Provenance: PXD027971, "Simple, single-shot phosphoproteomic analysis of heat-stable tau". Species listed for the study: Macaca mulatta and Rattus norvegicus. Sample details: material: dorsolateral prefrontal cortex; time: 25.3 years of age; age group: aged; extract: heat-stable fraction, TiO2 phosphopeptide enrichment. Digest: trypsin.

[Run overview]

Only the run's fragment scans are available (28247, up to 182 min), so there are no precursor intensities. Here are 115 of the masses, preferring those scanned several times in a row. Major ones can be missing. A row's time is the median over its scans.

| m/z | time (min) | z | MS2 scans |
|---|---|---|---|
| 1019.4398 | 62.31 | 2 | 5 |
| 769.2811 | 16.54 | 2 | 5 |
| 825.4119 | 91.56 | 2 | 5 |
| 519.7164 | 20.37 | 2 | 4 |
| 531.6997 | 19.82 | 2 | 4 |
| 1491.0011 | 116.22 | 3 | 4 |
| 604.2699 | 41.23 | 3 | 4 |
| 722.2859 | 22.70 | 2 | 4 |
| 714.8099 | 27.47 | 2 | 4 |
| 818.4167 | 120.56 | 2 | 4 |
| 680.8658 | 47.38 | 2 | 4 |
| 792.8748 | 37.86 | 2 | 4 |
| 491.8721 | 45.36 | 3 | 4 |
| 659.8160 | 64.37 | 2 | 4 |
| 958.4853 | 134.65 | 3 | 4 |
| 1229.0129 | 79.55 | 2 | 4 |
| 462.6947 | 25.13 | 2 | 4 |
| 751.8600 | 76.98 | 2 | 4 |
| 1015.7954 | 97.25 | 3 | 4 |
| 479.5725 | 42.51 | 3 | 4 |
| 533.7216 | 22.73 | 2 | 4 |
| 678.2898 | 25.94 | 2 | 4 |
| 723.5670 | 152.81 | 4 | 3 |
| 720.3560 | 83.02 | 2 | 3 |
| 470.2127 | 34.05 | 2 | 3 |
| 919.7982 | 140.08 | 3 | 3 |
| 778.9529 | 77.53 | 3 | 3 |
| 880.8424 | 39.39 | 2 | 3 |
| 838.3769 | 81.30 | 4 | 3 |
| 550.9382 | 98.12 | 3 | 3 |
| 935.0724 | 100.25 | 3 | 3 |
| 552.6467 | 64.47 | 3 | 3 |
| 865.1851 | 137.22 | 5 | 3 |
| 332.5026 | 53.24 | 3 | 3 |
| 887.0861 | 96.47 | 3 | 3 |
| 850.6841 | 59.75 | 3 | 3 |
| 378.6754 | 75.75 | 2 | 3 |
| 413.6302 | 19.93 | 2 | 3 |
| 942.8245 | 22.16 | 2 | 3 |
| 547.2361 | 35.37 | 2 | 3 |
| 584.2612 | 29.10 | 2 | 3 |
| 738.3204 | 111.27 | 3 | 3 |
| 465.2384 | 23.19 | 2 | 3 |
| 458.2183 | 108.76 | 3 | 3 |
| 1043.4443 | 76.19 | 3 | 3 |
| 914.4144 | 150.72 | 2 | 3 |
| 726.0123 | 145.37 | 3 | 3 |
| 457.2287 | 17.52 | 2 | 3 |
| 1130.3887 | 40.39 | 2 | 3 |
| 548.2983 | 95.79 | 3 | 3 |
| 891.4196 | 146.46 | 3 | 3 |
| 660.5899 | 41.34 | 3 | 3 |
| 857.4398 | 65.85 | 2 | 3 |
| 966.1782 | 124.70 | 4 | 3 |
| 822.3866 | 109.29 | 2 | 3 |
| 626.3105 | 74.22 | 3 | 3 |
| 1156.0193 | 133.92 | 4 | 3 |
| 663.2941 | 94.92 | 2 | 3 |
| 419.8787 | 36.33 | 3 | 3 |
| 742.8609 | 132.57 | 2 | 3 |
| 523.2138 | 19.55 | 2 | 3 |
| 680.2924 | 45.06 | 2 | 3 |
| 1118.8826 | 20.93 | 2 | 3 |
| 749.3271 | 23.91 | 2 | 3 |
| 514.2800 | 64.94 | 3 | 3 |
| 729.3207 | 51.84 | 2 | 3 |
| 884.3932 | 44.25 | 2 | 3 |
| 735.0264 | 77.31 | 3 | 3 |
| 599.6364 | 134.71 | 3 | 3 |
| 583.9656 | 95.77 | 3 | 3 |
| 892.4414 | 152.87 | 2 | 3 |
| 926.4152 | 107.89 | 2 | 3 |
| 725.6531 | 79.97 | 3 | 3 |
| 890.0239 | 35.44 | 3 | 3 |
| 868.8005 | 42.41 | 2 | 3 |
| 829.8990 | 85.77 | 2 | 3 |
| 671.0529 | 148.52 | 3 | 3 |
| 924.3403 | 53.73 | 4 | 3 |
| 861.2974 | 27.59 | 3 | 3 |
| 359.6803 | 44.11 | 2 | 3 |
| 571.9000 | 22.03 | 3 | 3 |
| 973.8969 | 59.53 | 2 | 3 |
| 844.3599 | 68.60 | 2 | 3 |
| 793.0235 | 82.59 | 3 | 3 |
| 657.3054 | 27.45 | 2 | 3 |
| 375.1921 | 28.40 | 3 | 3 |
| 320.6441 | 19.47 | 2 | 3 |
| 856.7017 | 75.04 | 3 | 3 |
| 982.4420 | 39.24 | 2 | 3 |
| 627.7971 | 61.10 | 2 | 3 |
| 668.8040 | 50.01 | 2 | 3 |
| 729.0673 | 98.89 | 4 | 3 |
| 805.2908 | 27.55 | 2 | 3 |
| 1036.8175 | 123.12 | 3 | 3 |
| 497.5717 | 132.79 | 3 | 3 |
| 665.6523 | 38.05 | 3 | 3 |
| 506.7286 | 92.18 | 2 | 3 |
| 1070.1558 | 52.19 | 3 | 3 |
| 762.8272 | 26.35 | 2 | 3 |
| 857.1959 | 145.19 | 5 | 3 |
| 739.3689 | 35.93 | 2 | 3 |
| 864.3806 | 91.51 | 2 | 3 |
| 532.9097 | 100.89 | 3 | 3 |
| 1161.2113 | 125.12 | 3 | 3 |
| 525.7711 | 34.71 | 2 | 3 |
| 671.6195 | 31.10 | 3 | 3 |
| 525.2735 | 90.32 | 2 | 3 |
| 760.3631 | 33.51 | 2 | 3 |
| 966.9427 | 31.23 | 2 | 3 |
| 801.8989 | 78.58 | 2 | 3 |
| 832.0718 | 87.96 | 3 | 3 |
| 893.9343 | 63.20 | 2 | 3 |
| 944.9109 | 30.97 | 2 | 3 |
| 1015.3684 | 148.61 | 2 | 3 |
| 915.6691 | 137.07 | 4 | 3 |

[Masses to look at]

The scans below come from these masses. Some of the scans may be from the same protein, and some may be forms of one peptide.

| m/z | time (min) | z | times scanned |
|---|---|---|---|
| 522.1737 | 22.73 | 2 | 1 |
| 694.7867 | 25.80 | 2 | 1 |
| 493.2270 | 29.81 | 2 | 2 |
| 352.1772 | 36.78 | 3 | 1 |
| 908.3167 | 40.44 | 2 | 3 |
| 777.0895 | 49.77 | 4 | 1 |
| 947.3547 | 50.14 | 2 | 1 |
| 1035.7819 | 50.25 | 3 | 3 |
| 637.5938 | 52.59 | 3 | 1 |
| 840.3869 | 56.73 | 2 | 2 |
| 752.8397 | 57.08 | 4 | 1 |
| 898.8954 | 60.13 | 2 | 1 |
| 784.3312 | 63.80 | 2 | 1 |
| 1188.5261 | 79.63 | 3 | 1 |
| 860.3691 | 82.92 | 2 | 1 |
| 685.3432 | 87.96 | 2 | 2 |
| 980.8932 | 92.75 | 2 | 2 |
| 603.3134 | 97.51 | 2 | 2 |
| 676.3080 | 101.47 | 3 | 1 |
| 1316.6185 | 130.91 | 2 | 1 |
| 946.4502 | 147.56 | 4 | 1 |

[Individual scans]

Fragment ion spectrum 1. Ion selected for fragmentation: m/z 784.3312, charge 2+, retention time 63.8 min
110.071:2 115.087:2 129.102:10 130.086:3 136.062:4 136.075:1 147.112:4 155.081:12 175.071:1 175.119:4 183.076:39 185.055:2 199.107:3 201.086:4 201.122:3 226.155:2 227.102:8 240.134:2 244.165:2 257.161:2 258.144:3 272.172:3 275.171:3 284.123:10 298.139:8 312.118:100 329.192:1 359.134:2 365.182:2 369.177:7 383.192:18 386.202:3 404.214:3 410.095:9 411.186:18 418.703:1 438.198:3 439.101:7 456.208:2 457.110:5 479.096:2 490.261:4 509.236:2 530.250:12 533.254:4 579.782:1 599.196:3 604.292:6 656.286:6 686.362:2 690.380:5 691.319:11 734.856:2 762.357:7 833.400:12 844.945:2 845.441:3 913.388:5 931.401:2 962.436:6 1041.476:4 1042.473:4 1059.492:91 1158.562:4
Sequences that fit:
1) [+42.0106]-S[+79.9663]AEVPEAASAEEQK, very high
From: cAMP-regulated phosphoprotein 19 (Arpp19, Q712U5, Rattus norvegicus)
Peak assignments:
312.118  b(3)-H3PO4
1059.492  y(10)
183.076  b(2)-H3PO4
411.186  b(4)-H3PO4
833.400  y(8)
530.250  y(10)++
691.319  y(6)
129.102  y(1)-H2O
410.095  b(3)
227.102  internal-PE
298.139  internal-PEA
762.357  y(7)
369.177  internal-PEAA
962.436  y(9)
604.292  y(5)
1158.562  y(11)
1042.473  y(10)-NH3
533.254  y(4)
1041.476  y(10)-H2O
147.112  y(1)
201.086  internal-AE
199.107  internal-PE-CO
275.171  y(2)
130.086  y(1)-NH3
404.214  y(3)
386.202  y(3)-H2O
258.144  y(2)-NH3
257.161  y(2)-H2O
456.208  internal-PEAAS
579.782  y(11)++

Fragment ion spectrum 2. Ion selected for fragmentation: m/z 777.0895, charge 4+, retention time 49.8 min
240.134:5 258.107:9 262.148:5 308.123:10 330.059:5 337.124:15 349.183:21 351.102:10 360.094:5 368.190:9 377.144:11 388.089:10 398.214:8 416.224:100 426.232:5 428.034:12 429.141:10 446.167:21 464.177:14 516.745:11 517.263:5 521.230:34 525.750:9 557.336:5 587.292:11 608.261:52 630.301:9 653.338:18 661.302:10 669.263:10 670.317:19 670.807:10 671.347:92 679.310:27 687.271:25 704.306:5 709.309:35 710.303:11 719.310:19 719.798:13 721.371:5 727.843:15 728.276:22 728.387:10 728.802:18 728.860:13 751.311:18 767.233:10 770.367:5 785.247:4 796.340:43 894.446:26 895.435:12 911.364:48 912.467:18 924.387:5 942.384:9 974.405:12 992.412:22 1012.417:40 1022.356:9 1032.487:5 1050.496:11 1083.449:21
Sequences that fit:
1) QEKPAEKPAET[+79.9663]PVATS[+79.9663]PTATDSTSGDSSR, low
2) QEKPAEKPAETPVAT[+79.9663]S[+79.9663]PTATDSTSGDSSR, very low
3) QEKPAEKPAET[+79.9663]PVAT[+79.9663]SPTATDSTSGDSSR, very low
The fragments leave the site open.
From: UV excision repair protein RAD23 (RAD23B, H9YX93), if the peptide is right
Peak assignments under the best match:
608.261  y(6)
911.364  y(9)
796.340  y(8)
1012.417  y(10)
709.309  y(7)
521.230  y(5)
349.183  y(3)
1083.449  y(11)
368.190  b(3)-H2O
258.107  b(2)
426.232  internal-EKPA
262.148  y(2)

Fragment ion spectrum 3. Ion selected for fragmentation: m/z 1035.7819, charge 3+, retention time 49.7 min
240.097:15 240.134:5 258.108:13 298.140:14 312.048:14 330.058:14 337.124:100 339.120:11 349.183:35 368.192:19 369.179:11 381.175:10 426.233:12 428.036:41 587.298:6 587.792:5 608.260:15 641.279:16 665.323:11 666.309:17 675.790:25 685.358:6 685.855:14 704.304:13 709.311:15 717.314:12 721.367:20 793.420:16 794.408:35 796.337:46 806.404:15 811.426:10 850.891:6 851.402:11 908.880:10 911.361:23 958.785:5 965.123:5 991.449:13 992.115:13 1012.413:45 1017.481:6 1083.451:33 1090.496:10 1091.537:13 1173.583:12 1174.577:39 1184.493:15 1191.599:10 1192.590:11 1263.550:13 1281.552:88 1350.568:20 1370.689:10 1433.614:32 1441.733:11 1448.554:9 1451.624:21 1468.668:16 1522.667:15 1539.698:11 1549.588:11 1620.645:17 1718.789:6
Sequences that fit:
1) QEKPAEKPAET[+79.9663]PVATS[+79.9663]PTATDSTSGDSSR, very high
From: UV excision repair protein RAD23 (RAD23B, H9YX93)
Peak assignments:
1281.552  y(13)
796.337  y(8)
1012.413  y(10)
349.183  y(3)
794.408  b(7)-NH3
1083.451  y(11)
675.790  y(14)-H3PO4++
911.361  y(9)
1451.624  y(15)-H3PO4
1350.568  y(14)-H3PO4
368.192  b(3)-H2O
1620.645  y(16)
666.309  b(6)-NH3
793.420  b(7)-H2O
641.279  y(13)++
1468.668  b(13)-NH3
709.311  y(7)
1522.667  y(16)-H3PO4
240.097  b(2)-H2O
608.260  y(6)
1184.493  y(12)
298.140  internal-PAE
258.108  b(2)
1091.537  b(10)-NH3
1263.550  y(13)-H2O
426.233  internal-EKPA
665.323  b(6)-H2O
1539.698  b(14)-NH3
1549.588  y(15)
369.179  b(3)-NH3
811.426  b(7)
1191.599  b(11)-H3PO4
908.880  y(18)++
1448.554  y(14)
1718.789  y(18)-H3PO4

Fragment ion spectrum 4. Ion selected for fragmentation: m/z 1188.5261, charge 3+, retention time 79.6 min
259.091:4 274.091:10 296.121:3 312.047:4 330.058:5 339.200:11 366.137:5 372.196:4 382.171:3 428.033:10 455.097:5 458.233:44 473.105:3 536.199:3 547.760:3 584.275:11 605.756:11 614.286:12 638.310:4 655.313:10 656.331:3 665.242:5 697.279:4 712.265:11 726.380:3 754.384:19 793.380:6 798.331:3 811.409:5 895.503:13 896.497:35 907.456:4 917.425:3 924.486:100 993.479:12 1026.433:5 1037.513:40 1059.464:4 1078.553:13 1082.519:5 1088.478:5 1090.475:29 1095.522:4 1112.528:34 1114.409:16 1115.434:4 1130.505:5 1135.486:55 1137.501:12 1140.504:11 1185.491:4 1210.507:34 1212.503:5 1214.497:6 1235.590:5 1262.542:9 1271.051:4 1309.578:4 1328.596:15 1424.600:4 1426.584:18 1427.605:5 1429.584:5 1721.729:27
Sequences that fit:
1) SAGRPDAVGLPGPGGSEDTNSDVSEPSGSAVSS[+79.9663]PGER via the M+1 peak, moderate
2) SAGRPDAVGLPGPGGSEDTNSDVSEPSGSAVS[+79.9663]SPGER via the M+1 peak, very low
The fragments leave the site open.
From: Dihydropyrimidinase-related protein 1 (CRMP1, A0A5F7ZNS2)
Peak assignments under the best match:
924.486  b(10)
458.233  y(4)
896.497  a(10)
1112.528  b(24)++
1210.507  y(12)
754.384  b(8)
1426.584  y(14)
1328.596  y(14)-H3PO4
1078.553  b(12)
614.286  y(6)-H3PO4
584.275  b(6)
712.265  y(6)
605.756  y(12)++
655.313  b(7)
793.380  b(9)-H2O
811.409  b(9)
1088.478  y(22)-H3PO4++
1026.433  y(10)
1271.051  y(27)-H3PO4++
1185.491  y(24)-H2O++
372.196  b(4)
907.456  b(10)-NH3

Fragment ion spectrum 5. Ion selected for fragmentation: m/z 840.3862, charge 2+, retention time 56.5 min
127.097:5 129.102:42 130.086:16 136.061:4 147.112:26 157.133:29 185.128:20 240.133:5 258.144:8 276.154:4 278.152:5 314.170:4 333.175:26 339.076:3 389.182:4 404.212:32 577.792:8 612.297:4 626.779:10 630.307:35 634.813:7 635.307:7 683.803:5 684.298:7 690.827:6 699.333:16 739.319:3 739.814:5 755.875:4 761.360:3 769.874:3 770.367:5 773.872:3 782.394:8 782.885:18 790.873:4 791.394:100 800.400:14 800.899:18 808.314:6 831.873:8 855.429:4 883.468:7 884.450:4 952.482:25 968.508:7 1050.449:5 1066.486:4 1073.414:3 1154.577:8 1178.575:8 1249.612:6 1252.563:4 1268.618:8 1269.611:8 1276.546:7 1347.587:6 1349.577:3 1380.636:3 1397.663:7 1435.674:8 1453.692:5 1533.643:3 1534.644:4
Sequences that fit:
1) ALENGELRS[+79.9663]PEAGEK, very high
From: non-specific serine/threonine protein kinase (LMTK3, F6ZF93)
Peak assignments:
791.394  parent-H3PO4++
129.102  y(1)-H2O
630.307  y(6)
404.212  y(4)
157.133  a(2)
333.175  y(3)
147.112  y(1)
952.482  b(9)-H3PO4
185.128  b(2)
130.086  y(1)-NH3
699.333  y(7)-H3PO4
626.779  y(11)++
1435.674  b(14)-H3PO4
831.873  parent-NH3++
1178.575  b(11)-H3PO4
1154.577  y(11)-H3PO4
1269.611  y(12)-H3PO4 isotope
1268.618  y(12)-H3PO4
577.792  y(11)-H3PO4++
258.144  y(2)-H2O
968.508  y(9)-H3PO4
684.298  y(12)++ isotope
1276.546  b(11)
1397.663  y(13)-H3PO4
634.813  y(12)-H3PO4++
1249.612  b(12)-H3PO4
1347.587  b(12)
683.803  y(12)++
739.814  y(13)-NH3++
1050.449  b(9)
1534.644  b(14) isotope
855.429  y(8)-H3PO4
612.297  y(6)-H2O
1066.486  y(9)
276.154  y(2)
314.170  b(3)
755.875  y(14)-H3PO4++
1533.643  b(14)
1349.577  y(12)-NH3
739.319  y(13)-H2O++

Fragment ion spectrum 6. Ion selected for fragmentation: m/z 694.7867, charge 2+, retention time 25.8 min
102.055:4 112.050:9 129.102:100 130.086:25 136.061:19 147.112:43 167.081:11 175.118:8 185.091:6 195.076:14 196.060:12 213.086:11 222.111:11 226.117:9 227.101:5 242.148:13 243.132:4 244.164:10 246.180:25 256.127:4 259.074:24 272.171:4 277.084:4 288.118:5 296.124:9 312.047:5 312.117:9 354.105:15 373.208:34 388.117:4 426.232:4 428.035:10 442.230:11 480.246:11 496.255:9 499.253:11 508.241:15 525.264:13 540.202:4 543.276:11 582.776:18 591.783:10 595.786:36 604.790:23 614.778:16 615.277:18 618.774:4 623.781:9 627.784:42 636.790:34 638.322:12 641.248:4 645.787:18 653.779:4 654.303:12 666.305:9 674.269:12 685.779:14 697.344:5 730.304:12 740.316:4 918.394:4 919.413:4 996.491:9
Sequences that fit:
1) EM[+15.9949]EDKVTS[+79.9663]PEK, very high
From: cAMP-regulated phosphoprotein 19 (Arpp19, Q712U5, Rattus norvegicus)
Peak assignments:
129.102  y(1)-H2O
147.112  y(1)
373.208  y(3)
130.086  y(1)-NH3
259.074  b(2)-H2O
645.787  parent-H3PO4++
685.779  parent-H2O++
730.304  b(6)-H2O
442.230  y(4)-H3PO4
213.086  b(2)-CH4SO
543.276  y(5)-H3PO4
740.316  y(6)
277.084  b(2)
388.117  b(3)-H2O
540.202  y(4)
641.248  y(5)
102.055  a(1)

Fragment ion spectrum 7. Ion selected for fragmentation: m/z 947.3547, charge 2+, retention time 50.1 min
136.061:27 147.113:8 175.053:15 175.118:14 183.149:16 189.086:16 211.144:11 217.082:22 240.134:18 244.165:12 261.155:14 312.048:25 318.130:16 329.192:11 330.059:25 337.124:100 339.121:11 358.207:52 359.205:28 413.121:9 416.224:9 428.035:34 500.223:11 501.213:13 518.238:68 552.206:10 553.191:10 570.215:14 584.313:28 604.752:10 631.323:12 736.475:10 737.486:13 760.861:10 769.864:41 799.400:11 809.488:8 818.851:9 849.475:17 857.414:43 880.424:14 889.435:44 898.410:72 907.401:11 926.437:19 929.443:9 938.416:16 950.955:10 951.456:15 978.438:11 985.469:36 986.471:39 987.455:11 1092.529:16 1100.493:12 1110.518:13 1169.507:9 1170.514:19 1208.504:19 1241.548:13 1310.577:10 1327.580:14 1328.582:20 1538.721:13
Sequences that fit:
1) SETSS[+79.9663]NPSS[+79.9663]PEIC[+57.0215]PNK, low
2) SETS[+79.9663]SNPSS[+79.9663]PEIC[+57.0215]PNK, low
The fragments leave the site open.
From: RAP1 GTPase activating protein 2 (RAP1GAP2, A0A5F8ARQ0)
Peak assignments under the best match:
518.238  y(4)
358.207  y(3)
857.414  y(7)
217.082  b(2)
926.437  y(8)-H3PO4
1208.504  y(10)
189.086  a(2)
318.130  b(3)
261.155  y(2)
1110.518  y(10)-H3PO4
501.213  y(4)-NH3
631.323  y(5)
604.752  y(10)++
147.113  y(1)

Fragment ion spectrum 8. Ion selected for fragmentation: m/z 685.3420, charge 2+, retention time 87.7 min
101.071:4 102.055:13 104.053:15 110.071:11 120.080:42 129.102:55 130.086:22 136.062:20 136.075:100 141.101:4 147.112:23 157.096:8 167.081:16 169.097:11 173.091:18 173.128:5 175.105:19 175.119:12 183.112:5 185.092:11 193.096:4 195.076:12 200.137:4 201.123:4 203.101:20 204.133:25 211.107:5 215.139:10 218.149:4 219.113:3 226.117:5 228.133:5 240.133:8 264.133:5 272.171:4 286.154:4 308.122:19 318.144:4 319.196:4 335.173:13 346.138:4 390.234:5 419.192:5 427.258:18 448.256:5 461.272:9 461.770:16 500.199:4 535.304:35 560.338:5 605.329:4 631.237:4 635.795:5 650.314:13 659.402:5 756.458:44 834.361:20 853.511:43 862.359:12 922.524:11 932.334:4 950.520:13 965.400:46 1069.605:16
Sequences that fit:
1) TTFS[+79.9663]PPVVAATAK, very high
From: RAP1 GTPase activating protein 2 (RAP1GAP2, A0A5F8ARQ0)
Peak assignments:
129.102  y(1)-H2O
756.458  y(8)
853.511  y(9)
120.080  immonium F
535.304  y(11)-H3PO4++
147.112  y(1)
130.086  y(1)-NH3
203.101  b(2)
175.105  a(2)
427.258  y(9)++
461.770  y(10)-H3PO4++
1069.605  y(11)-H3PO4
922.524  y(10)-H3PO4
185.092  b(2)-H2O
461.272  y(5)
419.192  b(4)-H3PO4
390.234  y(4)
560.338  y(6)
659.402  y(7)
201.123  y(2)-NH3
218.149  y(2)
319.196  y(3)
200.137  y(2)-H2O

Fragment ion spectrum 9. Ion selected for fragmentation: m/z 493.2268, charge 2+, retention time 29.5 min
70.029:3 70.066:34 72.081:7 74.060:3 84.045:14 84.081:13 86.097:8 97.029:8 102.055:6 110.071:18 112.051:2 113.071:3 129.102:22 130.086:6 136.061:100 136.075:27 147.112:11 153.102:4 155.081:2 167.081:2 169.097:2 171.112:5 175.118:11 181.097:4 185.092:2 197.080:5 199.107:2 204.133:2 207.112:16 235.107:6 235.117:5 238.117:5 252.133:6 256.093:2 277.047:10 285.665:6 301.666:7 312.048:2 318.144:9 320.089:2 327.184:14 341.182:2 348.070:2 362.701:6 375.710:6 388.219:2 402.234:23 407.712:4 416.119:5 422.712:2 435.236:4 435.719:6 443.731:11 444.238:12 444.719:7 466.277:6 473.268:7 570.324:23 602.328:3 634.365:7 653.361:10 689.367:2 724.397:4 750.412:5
Sequences that fit:
1) YAT[+79.9663]PAPSAK, high
From: Dihydropyrimidinase-related protein 1 (CRMP1, A0A5F7ZNS2)
Peak assignments:
70.066  immonium P
136.075  immonium Y
402.234  y(4)
570.324  y(6)
129.102  y(1)-H2O
207.112  a(2)
327.184  y(7)-H3PO4++
84.081  immonium K-NH3
444.238  parent-H3PO4++
147.112  y(1)
653.361  y(7)-H3PO4
318.144  b(3)-H3PO4
473.268  y(5)
130.086  y(1)-NH3
362.701  y(8)-H3PO4++
285.665  y(6)++
235.107  b(2)
416.119  b(3)
724.397  y(8)-H3PO4

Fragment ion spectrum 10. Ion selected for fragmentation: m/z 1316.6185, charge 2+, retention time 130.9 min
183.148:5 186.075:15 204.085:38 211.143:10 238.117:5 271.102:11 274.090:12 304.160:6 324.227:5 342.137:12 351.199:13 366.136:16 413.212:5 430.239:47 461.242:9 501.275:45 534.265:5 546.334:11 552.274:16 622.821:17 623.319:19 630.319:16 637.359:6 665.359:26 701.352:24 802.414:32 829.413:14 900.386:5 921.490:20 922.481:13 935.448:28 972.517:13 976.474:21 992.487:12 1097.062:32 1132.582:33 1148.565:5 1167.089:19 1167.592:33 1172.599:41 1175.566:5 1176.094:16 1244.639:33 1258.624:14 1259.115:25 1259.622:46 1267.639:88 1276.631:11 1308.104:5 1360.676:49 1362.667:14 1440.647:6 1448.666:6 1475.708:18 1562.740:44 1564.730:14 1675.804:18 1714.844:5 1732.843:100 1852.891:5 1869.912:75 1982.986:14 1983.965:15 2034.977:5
Sequences that fit:
1) SNS[+79.9663]APLIHGLSDTSPVFQAEAPSAR, moderate
2) S[+79.9663]NSAPLIHGLSDTSPVFQAEAPSAR, very low
The fragments leave the site open.
From: Protein FAM122A (FAM122A, F7F9H1)
Peak assignments under the best match:
1732.843  y(17)
1267.639  parent-H3PO4++
1869.912  y(18)
1360.676  y(13)
430.239  y(4)
1259.622  y(12)
501.275  y(5)
1562.740  y(15)
1172.599  y(11)
1132.582  y(22)++
1167.592  y(23)-H3PO4++ isotope
1097.062  y(21)++
802.414  b(8)-H3PO4
935.448  y(18)++
665.359  b(7)-H3PO4
701.352  y(7)
976.474  y(9)
1167.089  y(23)-H3PO4++
1475.708  y(14)
1675.804  y(16)
630.319  y(6)
552.274  b(6)-H3PO4
1982.986  y(19)
829.413  y(8)
1362.667  b(14)-H3PO4
972.517  b(10)-H3PO4
342.137  b(4)-H3PO4
271.102  b(3)-H3PO4
211.143  internal-PL
900.386  b(8)
1852.891  y(18)-NH3
1714.844  y(17)-H2O
324.227  internal-PLI
1308.104  parent-NH3++
413.212  y(4)-NH3
183.148  internal-PL-CO

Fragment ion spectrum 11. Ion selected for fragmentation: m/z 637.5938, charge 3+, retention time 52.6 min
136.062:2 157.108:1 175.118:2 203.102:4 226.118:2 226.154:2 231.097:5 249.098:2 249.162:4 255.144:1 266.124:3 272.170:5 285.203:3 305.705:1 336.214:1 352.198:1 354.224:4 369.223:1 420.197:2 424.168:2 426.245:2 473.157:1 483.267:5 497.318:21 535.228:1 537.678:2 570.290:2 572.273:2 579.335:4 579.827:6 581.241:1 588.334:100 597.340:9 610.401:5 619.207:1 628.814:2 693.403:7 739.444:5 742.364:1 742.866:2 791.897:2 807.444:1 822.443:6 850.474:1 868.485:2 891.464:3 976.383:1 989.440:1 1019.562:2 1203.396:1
Sequences that fit:
1) HQAT[+79.9663]DS[+79.9663]ENEELPKPR, very high
From: Protein IWS1 homolog (IWS1, G7NB48)
Peak assignments:
497.318  y(4)
272.170  y(2)
610.401  y(5)
739.444  y(6)
249.162  y(4)++
266.124  b(2)
175.118  y(1)
249.098  b(2)-NH3
868.485  y(7)
420.197  b(4)-H3PO4
537.678  b(9)-H3PO4++
1203.396  b(10)-H3PO4
305.705  y(5)++
255.144  y(2)-NH3
157.108  y(1)-H2O
850.474  y(7)-H2O
473.157  b(8)-H3PO4++
535.228  b(5)-H3PO4

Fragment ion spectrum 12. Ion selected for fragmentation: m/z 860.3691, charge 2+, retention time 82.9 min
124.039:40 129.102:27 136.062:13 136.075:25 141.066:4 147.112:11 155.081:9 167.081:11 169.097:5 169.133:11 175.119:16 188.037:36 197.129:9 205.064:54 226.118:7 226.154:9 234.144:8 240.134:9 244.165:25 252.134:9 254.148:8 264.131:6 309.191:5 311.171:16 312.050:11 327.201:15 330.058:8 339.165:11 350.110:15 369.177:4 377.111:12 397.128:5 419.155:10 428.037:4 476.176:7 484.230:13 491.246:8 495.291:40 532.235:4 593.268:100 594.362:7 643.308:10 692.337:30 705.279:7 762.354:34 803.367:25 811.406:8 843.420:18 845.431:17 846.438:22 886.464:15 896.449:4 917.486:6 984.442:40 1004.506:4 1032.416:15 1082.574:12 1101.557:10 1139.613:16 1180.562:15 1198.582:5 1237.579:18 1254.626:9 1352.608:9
Sequences that fit:
1) GM[+15.9949]YDGPVYEVPAT[+79.9663]PK, very high
From: Dihydropyrimidinase-related protein 1 (CRMP1, A0A5F7ZNS2)
Peak assignments:
593.268  y(5)
205.064  b(2)
495.291  y(5)-H3PO4
984.442  y(8)
692.337  y(6)
129.102  y(1)-H2O
244.165  y(2)
136.075  immonium Y
803.367  y(7)-H2O
1237.579  y(11)
1139.613  y(11)-H3PO4
1180.562  y(10)
886.464  y(8)-H3PO4
327.201  y(3)-H3PO4
350.110  internal-PAT[+79.9663]
147.112  y(1)
169.133  internal-PV-CO
419.155  b(4)-CH4SO
155.081  internal-GP
226.154  y(2)-H2O
197.129  internal-PV
1254.626  y(12)-H3PO4
1352.608  y(12)
254.148  internal-GPV
491.246  internal-VYEV
476.176  b(5)-CH4SO
594.362  y(6)-H3PO4
169.097  internal-PA
141.066  b(2)-CH4SO
369.177  internal-DGPV

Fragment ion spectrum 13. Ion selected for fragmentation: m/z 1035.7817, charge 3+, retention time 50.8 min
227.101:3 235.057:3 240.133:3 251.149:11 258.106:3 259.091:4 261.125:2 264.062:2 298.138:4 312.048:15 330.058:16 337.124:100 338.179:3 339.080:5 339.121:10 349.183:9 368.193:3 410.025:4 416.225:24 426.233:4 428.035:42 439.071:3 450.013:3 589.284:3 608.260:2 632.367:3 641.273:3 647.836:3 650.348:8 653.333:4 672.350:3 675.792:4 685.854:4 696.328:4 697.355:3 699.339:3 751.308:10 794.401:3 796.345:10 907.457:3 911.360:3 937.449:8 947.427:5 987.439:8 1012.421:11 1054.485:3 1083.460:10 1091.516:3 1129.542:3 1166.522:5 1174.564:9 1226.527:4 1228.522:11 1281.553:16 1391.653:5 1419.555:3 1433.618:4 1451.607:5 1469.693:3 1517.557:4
Same precursor as scan 3. Shared peaks include that scan's y(3), y(6), y(8), y(9), y(10), y(11), y(13) and y(13)++.
Sequences that fit:
1) QEKPAEKPAET[+79.9663]PVATS[+79.9663]PTATDSTSGDSSR, moderate
2) QEKPAEKPAETPVAT[+79.9663]S[+79.9663]PTATDSTSGDSSR, very low
The fragments leave the site open.
From: UV excision repair protein RAD23 (RAD23B, H9YX93)
Peak assignments under the best match:
1281.553  y(13)
1012.421  y(10)
796.345  y(8)
1083.460  y(11)
349.183  y(3)
1451.607  y(15)-H3PO4
675.792  y(14)-H3PO4++
368.193  b(3)-H2O
794.401  b(7)-NH3
1091.516  b(10)-NH3
911.360  y(9)
258.106  b(2)
641.273  y(13)++
608.260  y(6)

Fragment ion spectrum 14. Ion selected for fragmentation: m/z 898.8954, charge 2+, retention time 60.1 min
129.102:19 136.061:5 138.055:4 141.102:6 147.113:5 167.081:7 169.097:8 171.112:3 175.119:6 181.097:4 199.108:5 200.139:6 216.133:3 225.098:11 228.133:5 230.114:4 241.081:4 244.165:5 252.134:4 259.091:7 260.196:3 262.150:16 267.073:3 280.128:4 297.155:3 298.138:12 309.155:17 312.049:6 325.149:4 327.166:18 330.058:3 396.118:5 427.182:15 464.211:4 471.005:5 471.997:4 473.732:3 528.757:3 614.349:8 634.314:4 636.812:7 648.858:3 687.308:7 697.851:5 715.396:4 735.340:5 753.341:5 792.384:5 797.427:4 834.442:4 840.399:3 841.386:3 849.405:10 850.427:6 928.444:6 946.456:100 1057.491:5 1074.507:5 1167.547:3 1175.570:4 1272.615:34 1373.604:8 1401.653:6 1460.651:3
Sequences that fit:
1) S[+79.9663]VEEPTQPGGTGLSDSR, high
From: Kinesin light chain (EGK_05979, G7NC68)
Peak assignments:
946.456  y(10)
1272.615  y(13)
327.166  internal-PTQ
309.155  internal-PTQ-H2O
262.150  y(2)
427.182  b(4)-H3PO4
298.138  b(3)-H3PO4
849.405  y(9)
169.097  b(2)-H3PO4
259.091  internal-EE
636.812  y(13)++
1401.653  y(14)
175.119  y(1)
928.444  y(10)-H2O
753.341  b(7)-H3PO4
396.118  b(3)
792.384  y(8)
1057.491  y(11)-NH3
1074.507  y(11)
199.108  internal-PT
464.211  y(4)
181.097  internal-PT-H2O
241.081  internal-EE-H2O
1175.570  y(12)
634.314  y(6)
230.114  internal-TQ
267.073  b(2)
171.112  internal-GL
473.732  y(10)++
528.757  y(11)-H2O++

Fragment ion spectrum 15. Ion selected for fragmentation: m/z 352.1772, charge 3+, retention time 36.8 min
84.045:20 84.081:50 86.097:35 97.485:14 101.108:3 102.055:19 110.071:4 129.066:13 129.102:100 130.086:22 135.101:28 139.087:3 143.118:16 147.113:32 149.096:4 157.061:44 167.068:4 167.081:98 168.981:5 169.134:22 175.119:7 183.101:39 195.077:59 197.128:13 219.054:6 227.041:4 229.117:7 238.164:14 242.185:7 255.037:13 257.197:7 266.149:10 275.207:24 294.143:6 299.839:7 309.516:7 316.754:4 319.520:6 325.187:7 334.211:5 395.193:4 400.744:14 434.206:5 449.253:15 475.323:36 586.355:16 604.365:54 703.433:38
Sequences that fit:
1) S[+79.9663]SPVESLKK, low
2) SS[+79.9663]PVESLKK, low
The fragments leave the site open.
From: Eukaryotic translation initiation factor 4E nuclear import factor 1 (EIF4ENIF1, F6QCK1)
Peak assignments under the best match:
129.102  y(1)-H2O
604.365  y(5)
84.081  immonium K-NH3
157.061  b(2)-H3PO4
703.433  y(6)
475.323  y(4)
86.097  immonium L/I
147.113  y(1)
275.207  y(2)
130.086  y(1)-NH3
84.045  immonium E-H2O
102.055  immonium E
586.355  y(5)-H2O
238.164  y(4)++
400.744  y(7)++
255.037  b(2)
257.197  y(2)-H2O
319.520  parent-H3PO4+++
227.041  a(2)
101.108  immonium K

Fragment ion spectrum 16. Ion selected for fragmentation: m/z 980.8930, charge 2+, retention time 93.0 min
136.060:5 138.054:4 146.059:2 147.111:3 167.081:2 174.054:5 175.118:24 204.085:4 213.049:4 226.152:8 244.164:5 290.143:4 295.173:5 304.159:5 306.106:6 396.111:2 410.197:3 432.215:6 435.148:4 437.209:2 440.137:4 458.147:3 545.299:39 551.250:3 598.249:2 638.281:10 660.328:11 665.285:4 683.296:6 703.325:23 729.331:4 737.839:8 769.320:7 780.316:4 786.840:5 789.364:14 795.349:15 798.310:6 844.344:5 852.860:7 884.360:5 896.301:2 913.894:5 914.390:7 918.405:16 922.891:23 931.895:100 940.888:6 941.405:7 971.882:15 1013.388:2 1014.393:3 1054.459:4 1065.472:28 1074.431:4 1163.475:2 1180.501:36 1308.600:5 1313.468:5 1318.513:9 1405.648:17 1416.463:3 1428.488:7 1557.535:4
Sequences that fit: no confident match

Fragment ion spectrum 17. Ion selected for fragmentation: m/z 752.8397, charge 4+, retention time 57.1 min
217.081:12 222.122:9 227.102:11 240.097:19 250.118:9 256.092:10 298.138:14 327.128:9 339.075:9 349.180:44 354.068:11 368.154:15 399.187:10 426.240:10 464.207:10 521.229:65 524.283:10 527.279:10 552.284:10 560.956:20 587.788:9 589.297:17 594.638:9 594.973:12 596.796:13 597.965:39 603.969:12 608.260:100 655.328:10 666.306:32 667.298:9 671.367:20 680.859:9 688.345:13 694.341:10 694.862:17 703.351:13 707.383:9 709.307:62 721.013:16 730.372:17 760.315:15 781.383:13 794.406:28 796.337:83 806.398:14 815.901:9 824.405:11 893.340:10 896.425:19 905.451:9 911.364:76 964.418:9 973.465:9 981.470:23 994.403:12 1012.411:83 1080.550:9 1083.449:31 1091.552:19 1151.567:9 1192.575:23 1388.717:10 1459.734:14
Against scan 3, this peptide measures about 96.99 Da lighter. Recurring here: that scan's y(3), y(6), y(7), y(8), y(9), y(10) and y(11).
Sequences that fit:
1) [-17.0265]-QEKPAEKPAETPVATS[+79.9663]PTATDSTSGDSSR, low
2) [-17.0265]-QEKPAEKPAETPVATSPT[+79.9663]ATDSTSGDSSR, very low
3) [-17.0265]-QEKPAEKPAETPVAT[+79.9663]SPTATDSTSGDSSR, very low
The fragments leave the site open.
From: UV excision repair protein RAD23 (RAD23B, H9YX93)
Peak assignments under the best match:
608.260  y(6)
1012.411  y(10)
796.337  y(8)
911.364  y(9)
521.229  y(5)
709.307  y(7)
349.180  y(3)
666.306  b(6)
1083.449  y(11)
794.406  b(7)
1192.575  b(11)
730.372  b(14)++
298.138  internal-PAE
1459.734  b(14)
596.796  b(11)++
217.081  internal-TD
994.403  y(10)-H2O
399.187  internal-PAET
464.207  y(4)
587.788  b(11)-H2O++

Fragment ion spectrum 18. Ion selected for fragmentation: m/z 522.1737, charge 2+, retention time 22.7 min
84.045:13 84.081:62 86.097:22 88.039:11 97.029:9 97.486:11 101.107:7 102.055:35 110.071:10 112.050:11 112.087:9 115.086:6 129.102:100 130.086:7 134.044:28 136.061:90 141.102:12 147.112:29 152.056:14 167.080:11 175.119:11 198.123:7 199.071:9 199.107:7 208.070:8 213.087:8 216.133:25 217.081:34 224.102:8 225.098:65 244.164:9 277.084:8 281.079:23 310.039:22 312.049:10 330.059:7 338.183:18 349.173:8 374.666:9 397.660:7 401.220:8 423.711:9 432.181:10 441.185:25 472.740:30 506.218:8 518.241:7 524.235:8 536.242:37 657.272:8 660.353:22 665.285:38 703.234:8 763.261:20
Sequences that fit:
1) SHIS[+79.9663]EEM[+15.9949]D, very high
From: Serine/arginine-rich splicing factor 1 (Srsf1, A0A8I6GMR8, Rattus norvegicus)
Peak assignments:
225.098  b(2)
665.285  b(6)-H3PO4
536.242  b(5)-H3PO4
102.055  immonium E
217.081  y(2)-CH4SO
134.044  y(1)
281.079  y(2)
86.097  immonium L/I
763.261  b(6)
338.183  b(3)
84.045  immonium E-H2O
88.039  immonium D
110.071  immonium H

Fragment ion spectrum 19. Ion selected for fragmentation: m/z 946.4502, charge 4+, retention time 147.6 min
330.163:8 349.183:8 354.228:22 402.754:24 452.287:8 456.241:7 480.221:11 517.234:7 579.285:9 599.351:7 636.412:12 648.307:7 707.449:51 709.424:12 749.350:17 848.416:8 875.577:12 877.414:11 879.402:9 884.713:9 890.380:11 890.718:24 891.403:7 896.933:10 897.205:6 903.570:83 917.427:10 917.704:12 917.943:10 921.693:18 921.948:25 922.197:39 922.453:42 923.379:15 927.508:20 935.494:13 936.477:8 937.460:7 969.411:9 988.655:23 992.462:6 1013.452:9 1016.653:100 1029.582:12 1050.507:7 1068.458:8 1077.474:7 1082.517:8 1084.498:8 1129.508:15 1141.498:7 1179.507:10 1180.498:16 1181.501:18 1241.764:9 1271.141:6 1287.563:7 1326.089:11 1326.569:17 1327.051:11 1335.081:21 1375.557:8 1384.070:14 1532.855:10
Sequences that fit:
1) RPGIIVAPVLPGAYQQSHSQGYGYMHQTS[+79.9663]VSSMR, moderate
2) RPGIIVAPVLPGAYQQSHSQGYGYMHQT[+79.9663]SVSSMR, very low
The fragments leave the site open.
From: LIM and SH3 domain protein 1 (NEBL, A0A1D5RAK7)
Peak assignments under the best match:
1016.653  b(10)
903.570  b(9)
707.449  b(7)
922.453  parent-H3PO4++++ 2nd isotope
922.197  parent-H3PO4++++ isotope
921.948  parent-H3PO4++++
402.754  b(8)++
988.655  a(10)
354.228  b(7)++
1335.081  y(24)-H3PO4++
749.350  y(7)-H3PO4
1384.070  y(24)++
636.412  b(6)
875.577  a(9)
877.414  y(8)-H3PO4
480.221  y(4)
1241.764  b(13)
969.411  y(17)-H3PO4++
579.285  y(5)
1375.557  y(24)-NH3++
452.287  b(9)++
517.234  internal-PGAYQ
648.307  y(6)-H3PO4

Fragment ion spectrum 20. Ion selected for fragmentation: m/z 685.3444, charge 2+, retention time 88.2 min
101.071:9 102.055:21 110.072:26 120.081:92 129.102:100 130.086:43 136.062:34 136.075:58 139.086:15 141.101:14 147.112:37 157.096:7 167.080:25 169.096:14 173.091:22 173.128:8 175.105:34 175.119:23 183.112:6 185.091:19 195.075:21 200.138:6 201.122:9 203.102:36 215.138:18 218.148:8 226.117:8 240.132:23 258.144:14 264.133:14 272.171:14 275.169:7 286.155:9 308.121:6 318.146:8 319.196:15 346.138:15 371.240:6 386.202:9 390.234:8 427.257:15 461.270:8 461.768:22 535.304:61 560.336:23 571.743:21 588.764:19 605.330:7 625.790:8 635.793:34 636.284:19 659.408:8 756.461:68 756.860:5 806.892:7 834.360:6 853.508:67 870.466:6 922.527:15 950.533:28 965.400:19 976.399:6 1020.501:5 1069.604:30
Same precursor as scan 8. Shared peaks include that scan's y(3), y(4), y(5), y(6), y(7), y(8), y(9) and y(9)++.
Sequences that fit:
1) TTFS[+79.9663]PPVVAATAK, very high
From: RAP1 GTPase activating protein 2 (RAP1GAP2, A0A5F8ARQ0)
Peak assignments:
129.102  y(1)-H2O
120.081  immonium F
756.461  y(8)
853.508  y(9)
535.304  y(11)-H3PO4++
130.086  y(1)-NH3
147.112  y(1)
203.102  b(2)
175.105  a(2)
1069.604  y(11)-H3PO4
560.336  y(6)
173.091  internal-AT
461.768  y(10)-H3PO4++
185.091  b(2)-H2O
427.257  y(9)++
319.196  y(3)
922.527  y(10)-H3PO4
201.122  y(2)-NH3
659.408  y(7)
218.148  y(2)
461.270  y(5)
390.234  y(4)
200.138  y(2)-H2O
1020.501  y(10)

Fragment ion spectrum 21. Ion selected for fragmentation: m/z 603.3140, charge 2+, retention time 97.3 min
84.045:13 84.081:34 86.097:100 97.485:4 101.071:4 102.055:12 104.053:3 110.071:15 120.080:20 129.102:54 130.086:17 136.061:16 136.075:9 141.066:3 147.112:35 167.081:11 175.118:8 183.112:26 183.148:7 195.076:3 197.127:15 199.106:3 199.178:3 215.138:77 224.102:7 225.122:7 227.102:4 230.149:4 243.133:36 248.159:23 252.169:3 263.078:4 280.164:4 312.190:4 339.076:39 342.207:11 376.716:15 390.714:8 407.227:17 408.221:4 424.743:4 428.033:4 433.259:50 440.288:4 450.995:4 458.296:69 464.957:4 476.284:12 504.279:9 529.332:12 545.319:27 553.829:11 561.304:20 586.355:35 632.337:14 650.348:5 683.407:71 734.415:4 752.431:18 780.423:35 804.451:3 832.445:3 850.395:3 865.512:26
Sequences that fit:
1) ELLS[+79.9663]PGAPLTK, very high
From: Hyccin PI4KA lipid kinase complex subunit 2 (HYCC2, A0A5F8AFC2)
Peak assignments:
86.097  immonium L/I
215.138  a(2)
683.407  y(7)
458.296  y(4)
129.102  y(1)-H2O
433.259  y(9)-H3PO4++
243.133  b(2)
147.112  y(1)
586.355  y(6)
84.081  immonium K-NH3
865.512  y(9)-H3PO4
248.159  y(2)
752.431  y(8)-H3PO4
130.086  y(1)-NH3
376.716  y(8)-H3PO4++
84.045  immonium E-H2O
529.332  y(5)
102.055  a(1)
342.207  y(7)++
225.122  b(2)-H2O
650.348  b(7)-H3PO4
230.149  y(2)-H2O
440.288  y(4)-H2O
312.190  internal-PLT

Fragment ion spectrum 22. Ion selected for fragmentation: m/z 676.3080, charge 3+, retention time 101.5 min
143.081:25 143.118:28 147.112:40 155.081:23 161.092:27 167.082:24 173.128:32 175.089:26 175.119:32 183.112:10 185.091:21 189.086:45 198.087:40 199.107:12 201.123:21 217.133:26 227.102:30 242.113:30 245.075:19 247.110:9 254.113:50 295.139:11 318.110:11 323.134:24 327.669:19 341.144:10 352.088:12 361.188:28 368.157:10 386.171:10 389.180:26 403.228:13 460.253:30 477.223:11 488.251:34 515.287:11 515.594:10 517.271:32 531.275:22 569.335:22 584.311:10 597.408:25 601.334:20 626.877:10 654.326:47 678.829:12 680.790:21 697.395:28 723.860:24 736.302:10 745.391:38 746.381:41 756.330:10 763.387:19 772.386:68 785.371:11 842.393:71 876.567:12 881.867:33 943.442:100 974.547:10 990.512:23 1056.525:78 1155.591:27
Sequences that fit:
1) STT[+79.9663]NPGSFVLTGMHNGQAK, low
2) S[+79.9663]TTNPGSFVLTGMHNGQAK, very low
3) ST[+79.9663]TNPGSFVLTGMHNGQAK, very low
The fragments leave the site open.
From: SHC-transforming protein 3 (Shc3, O70143, Rattus norvegicus)
Peak assignments under the best match:
943.442  y(9)
1056.525  y(10)
842.393  y(8)
772.386  y(15)++
654.326  y(6)
189.086  b(2)
147.112  y(1)
488.251  internal-PGSFV
517.271  y(5)
242.113  internal-PGS
161.092  a(2)
1155.591  y(11)
389.180  internal-PGSF
723.860  y(14)++
201.123  y(2)-NH3
601.334  internal-PGSFVL
327.669  y(6)++
763.387  y(15)-H2O++
403.228  y(4)
352.088  b(3)-H2O
785.371  y(7)
386.171  b(4)-H3PO4

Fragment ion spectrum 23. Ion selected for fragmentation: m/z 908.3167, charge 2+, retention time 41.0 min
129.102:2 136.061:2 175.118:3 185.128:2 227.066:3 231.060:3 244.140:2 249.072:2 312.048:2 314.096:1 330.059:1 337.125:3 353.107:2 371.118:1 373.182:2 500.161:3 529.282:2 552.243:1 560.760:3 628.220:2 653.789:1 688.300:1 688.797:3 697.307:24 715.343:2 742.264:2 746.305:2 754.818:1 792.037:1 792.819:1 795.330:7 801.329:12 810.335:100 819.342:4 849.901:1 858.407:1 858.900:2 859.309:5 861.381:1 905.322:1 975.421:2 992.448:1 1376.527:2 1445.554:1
Sequences that fit:
1) [+42.0106]-S[+79.9663]DSGEQNYGERES[+79.9663]R, very high
From: Transformer-2 protein homolog beta (Tra2b, P62997, Rattus norvegicus)
Peak assignments:
697.307  y(12)-H3PO4++
795.330  y(6)-H2O
560.760  y(9)-H3PO4++
175.118  y(1)
500.161  b(5)-H3PO4
227.066  b(2)-H3PO4
529.282  y(4)-H3PO4
244.140  y(2)-H3PO4
746.305  y(12)++
1376.527  b(12)-H3PO4
742.264  b(7)-H3PO4
715.343  y(6)-H3PO4
373.182  y(3)-H3PO4
628.220  b(6)-H3PO4
314.096  b(3)-H3PO4
754.818  y(13)-H3PO4++
371.118  b(4)-H3PO4
653.789  y(11)-H3PO4++
905.322  b(8)-H3PO4
992.448  y(8)-H3PO4

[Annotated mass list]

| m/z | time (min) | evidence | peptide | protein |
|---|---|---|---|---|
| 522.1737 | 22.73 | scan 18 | SHIS[+79.9663]EEM[+15.9949]D | Srsf1 |
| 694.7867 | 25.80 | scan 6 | EM[+15.9949]EDKVTS[+79.9663]PEK | Arpp19 |
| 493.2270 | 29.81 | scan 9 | YAT[+79.9663]PAPSAK | CRMP1 |
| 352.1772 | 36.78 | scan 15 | S[+79.9663]SPVESLKK (site uncertain) | EIF4ENIF1 |
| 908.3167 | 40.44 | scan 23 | [+42.0106]-S[+79.9663]DSGEQNYGERES[+79.9663]R | Tra2b |
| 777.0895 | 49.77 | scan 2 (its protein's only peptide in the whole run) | QEKPAEKPAET[+79.9663]PVATS[+79.9663]PTATDSTSGDSSR (uncertain) | RAD23B, if the peptide is right (rests on one peptide) |
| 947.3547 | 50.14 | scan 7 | SETSS[+79.9663]NPSS[+79.9663]PEIC[+57.0215]PNK (site uncertain) | RAP1GAP2 |
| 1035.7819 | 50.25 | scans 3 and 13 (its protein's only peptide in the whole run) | QEKPAEKPAET[+79.9663]PVATS[+79.9663]PTATDSTSGDSSR | RAD23B (rests on one peptide) |
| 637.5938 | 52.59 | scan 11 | HQAT[+79.9663]DS[+79.9663]ENEELPKPR | IWS1 |
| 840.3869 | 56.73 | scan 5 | ALENGELRS[+79.9663]PEAGEK | LMTK3 |
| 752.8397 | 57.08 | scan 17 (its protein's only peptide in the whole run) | [-17.0265]-QEKPAEKPAETPVATS[+79.9663]PTATDSTSGDSSR (site uncertain) | RAD23B (rests on one peptide) |
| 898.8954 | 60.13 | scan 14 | S[+79.9663]VEEPTQPGGTGLSDSR | Kinesin light chain (G7NC68) |
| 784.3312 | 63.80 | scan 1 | [+42.0106]-S[+79.9663]AEVPEAASAEEQK | Arpp19 |
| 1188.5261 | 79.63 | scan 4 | SAGRPDAVGLPGPGGSEDTNSDVSEPSGSAVSS[+79.9663]PGER via the M+1 peak (site uncertain) | CRMP1 |
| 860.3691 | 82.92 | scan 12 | GM[+15.9949]YDGPVYEVPAT[+79.9663]PK | CRMP1 |
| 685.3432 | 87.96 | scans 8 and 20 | TTFS[+79.9663]PPVVAATAK | RAP1GAP2 |
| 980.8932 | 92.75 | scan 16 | no label | - |
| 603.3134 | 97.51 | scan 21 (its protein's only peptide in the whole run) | ELLS[+79.9663]PGAPLTK | HYCC2 (rests on one peptide) |
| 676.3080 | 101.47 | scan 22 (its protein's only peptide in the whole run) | STT[+79.9663]NPGSFVLTGMHNGQAK (site uncertain) | Shc3 (rests on one peptide) |
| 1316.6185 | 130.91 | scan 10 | SNS[+79.9663]APLIHGLSDTSPVFQAEAPSAR (site uncertain) | FAM122A |
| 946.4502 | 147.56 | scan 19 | RPGIIVAPVLPGAYQQSHSQGYGYMHQTS[+79.9663]VSSMR (site uncertain) | NEBL |

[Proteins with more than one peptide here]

- Scans 1 and 6: 2 peptides of cAMP-regulated phosphoprotein 19 (Arpp19, Q712U5, Rattus norvegicus). These scans cover residues 2-26 of its 112 residues.
- Scans 4, 9 and 12: 3 peptides of Dihydropyrimidinase-related protein 1 (CRMP1, A0A5F7ZNS2). These scans cover residues 66-102 and 611-634 of its 689 residues.
- Scans 7, 8 and 20: 2 peptides of RAP1 GTPase activating protein 2 (RAP1GAP2, A0A5F8ARQ0). These scans cover residues 582-594 and 646-661 of its 771 residues.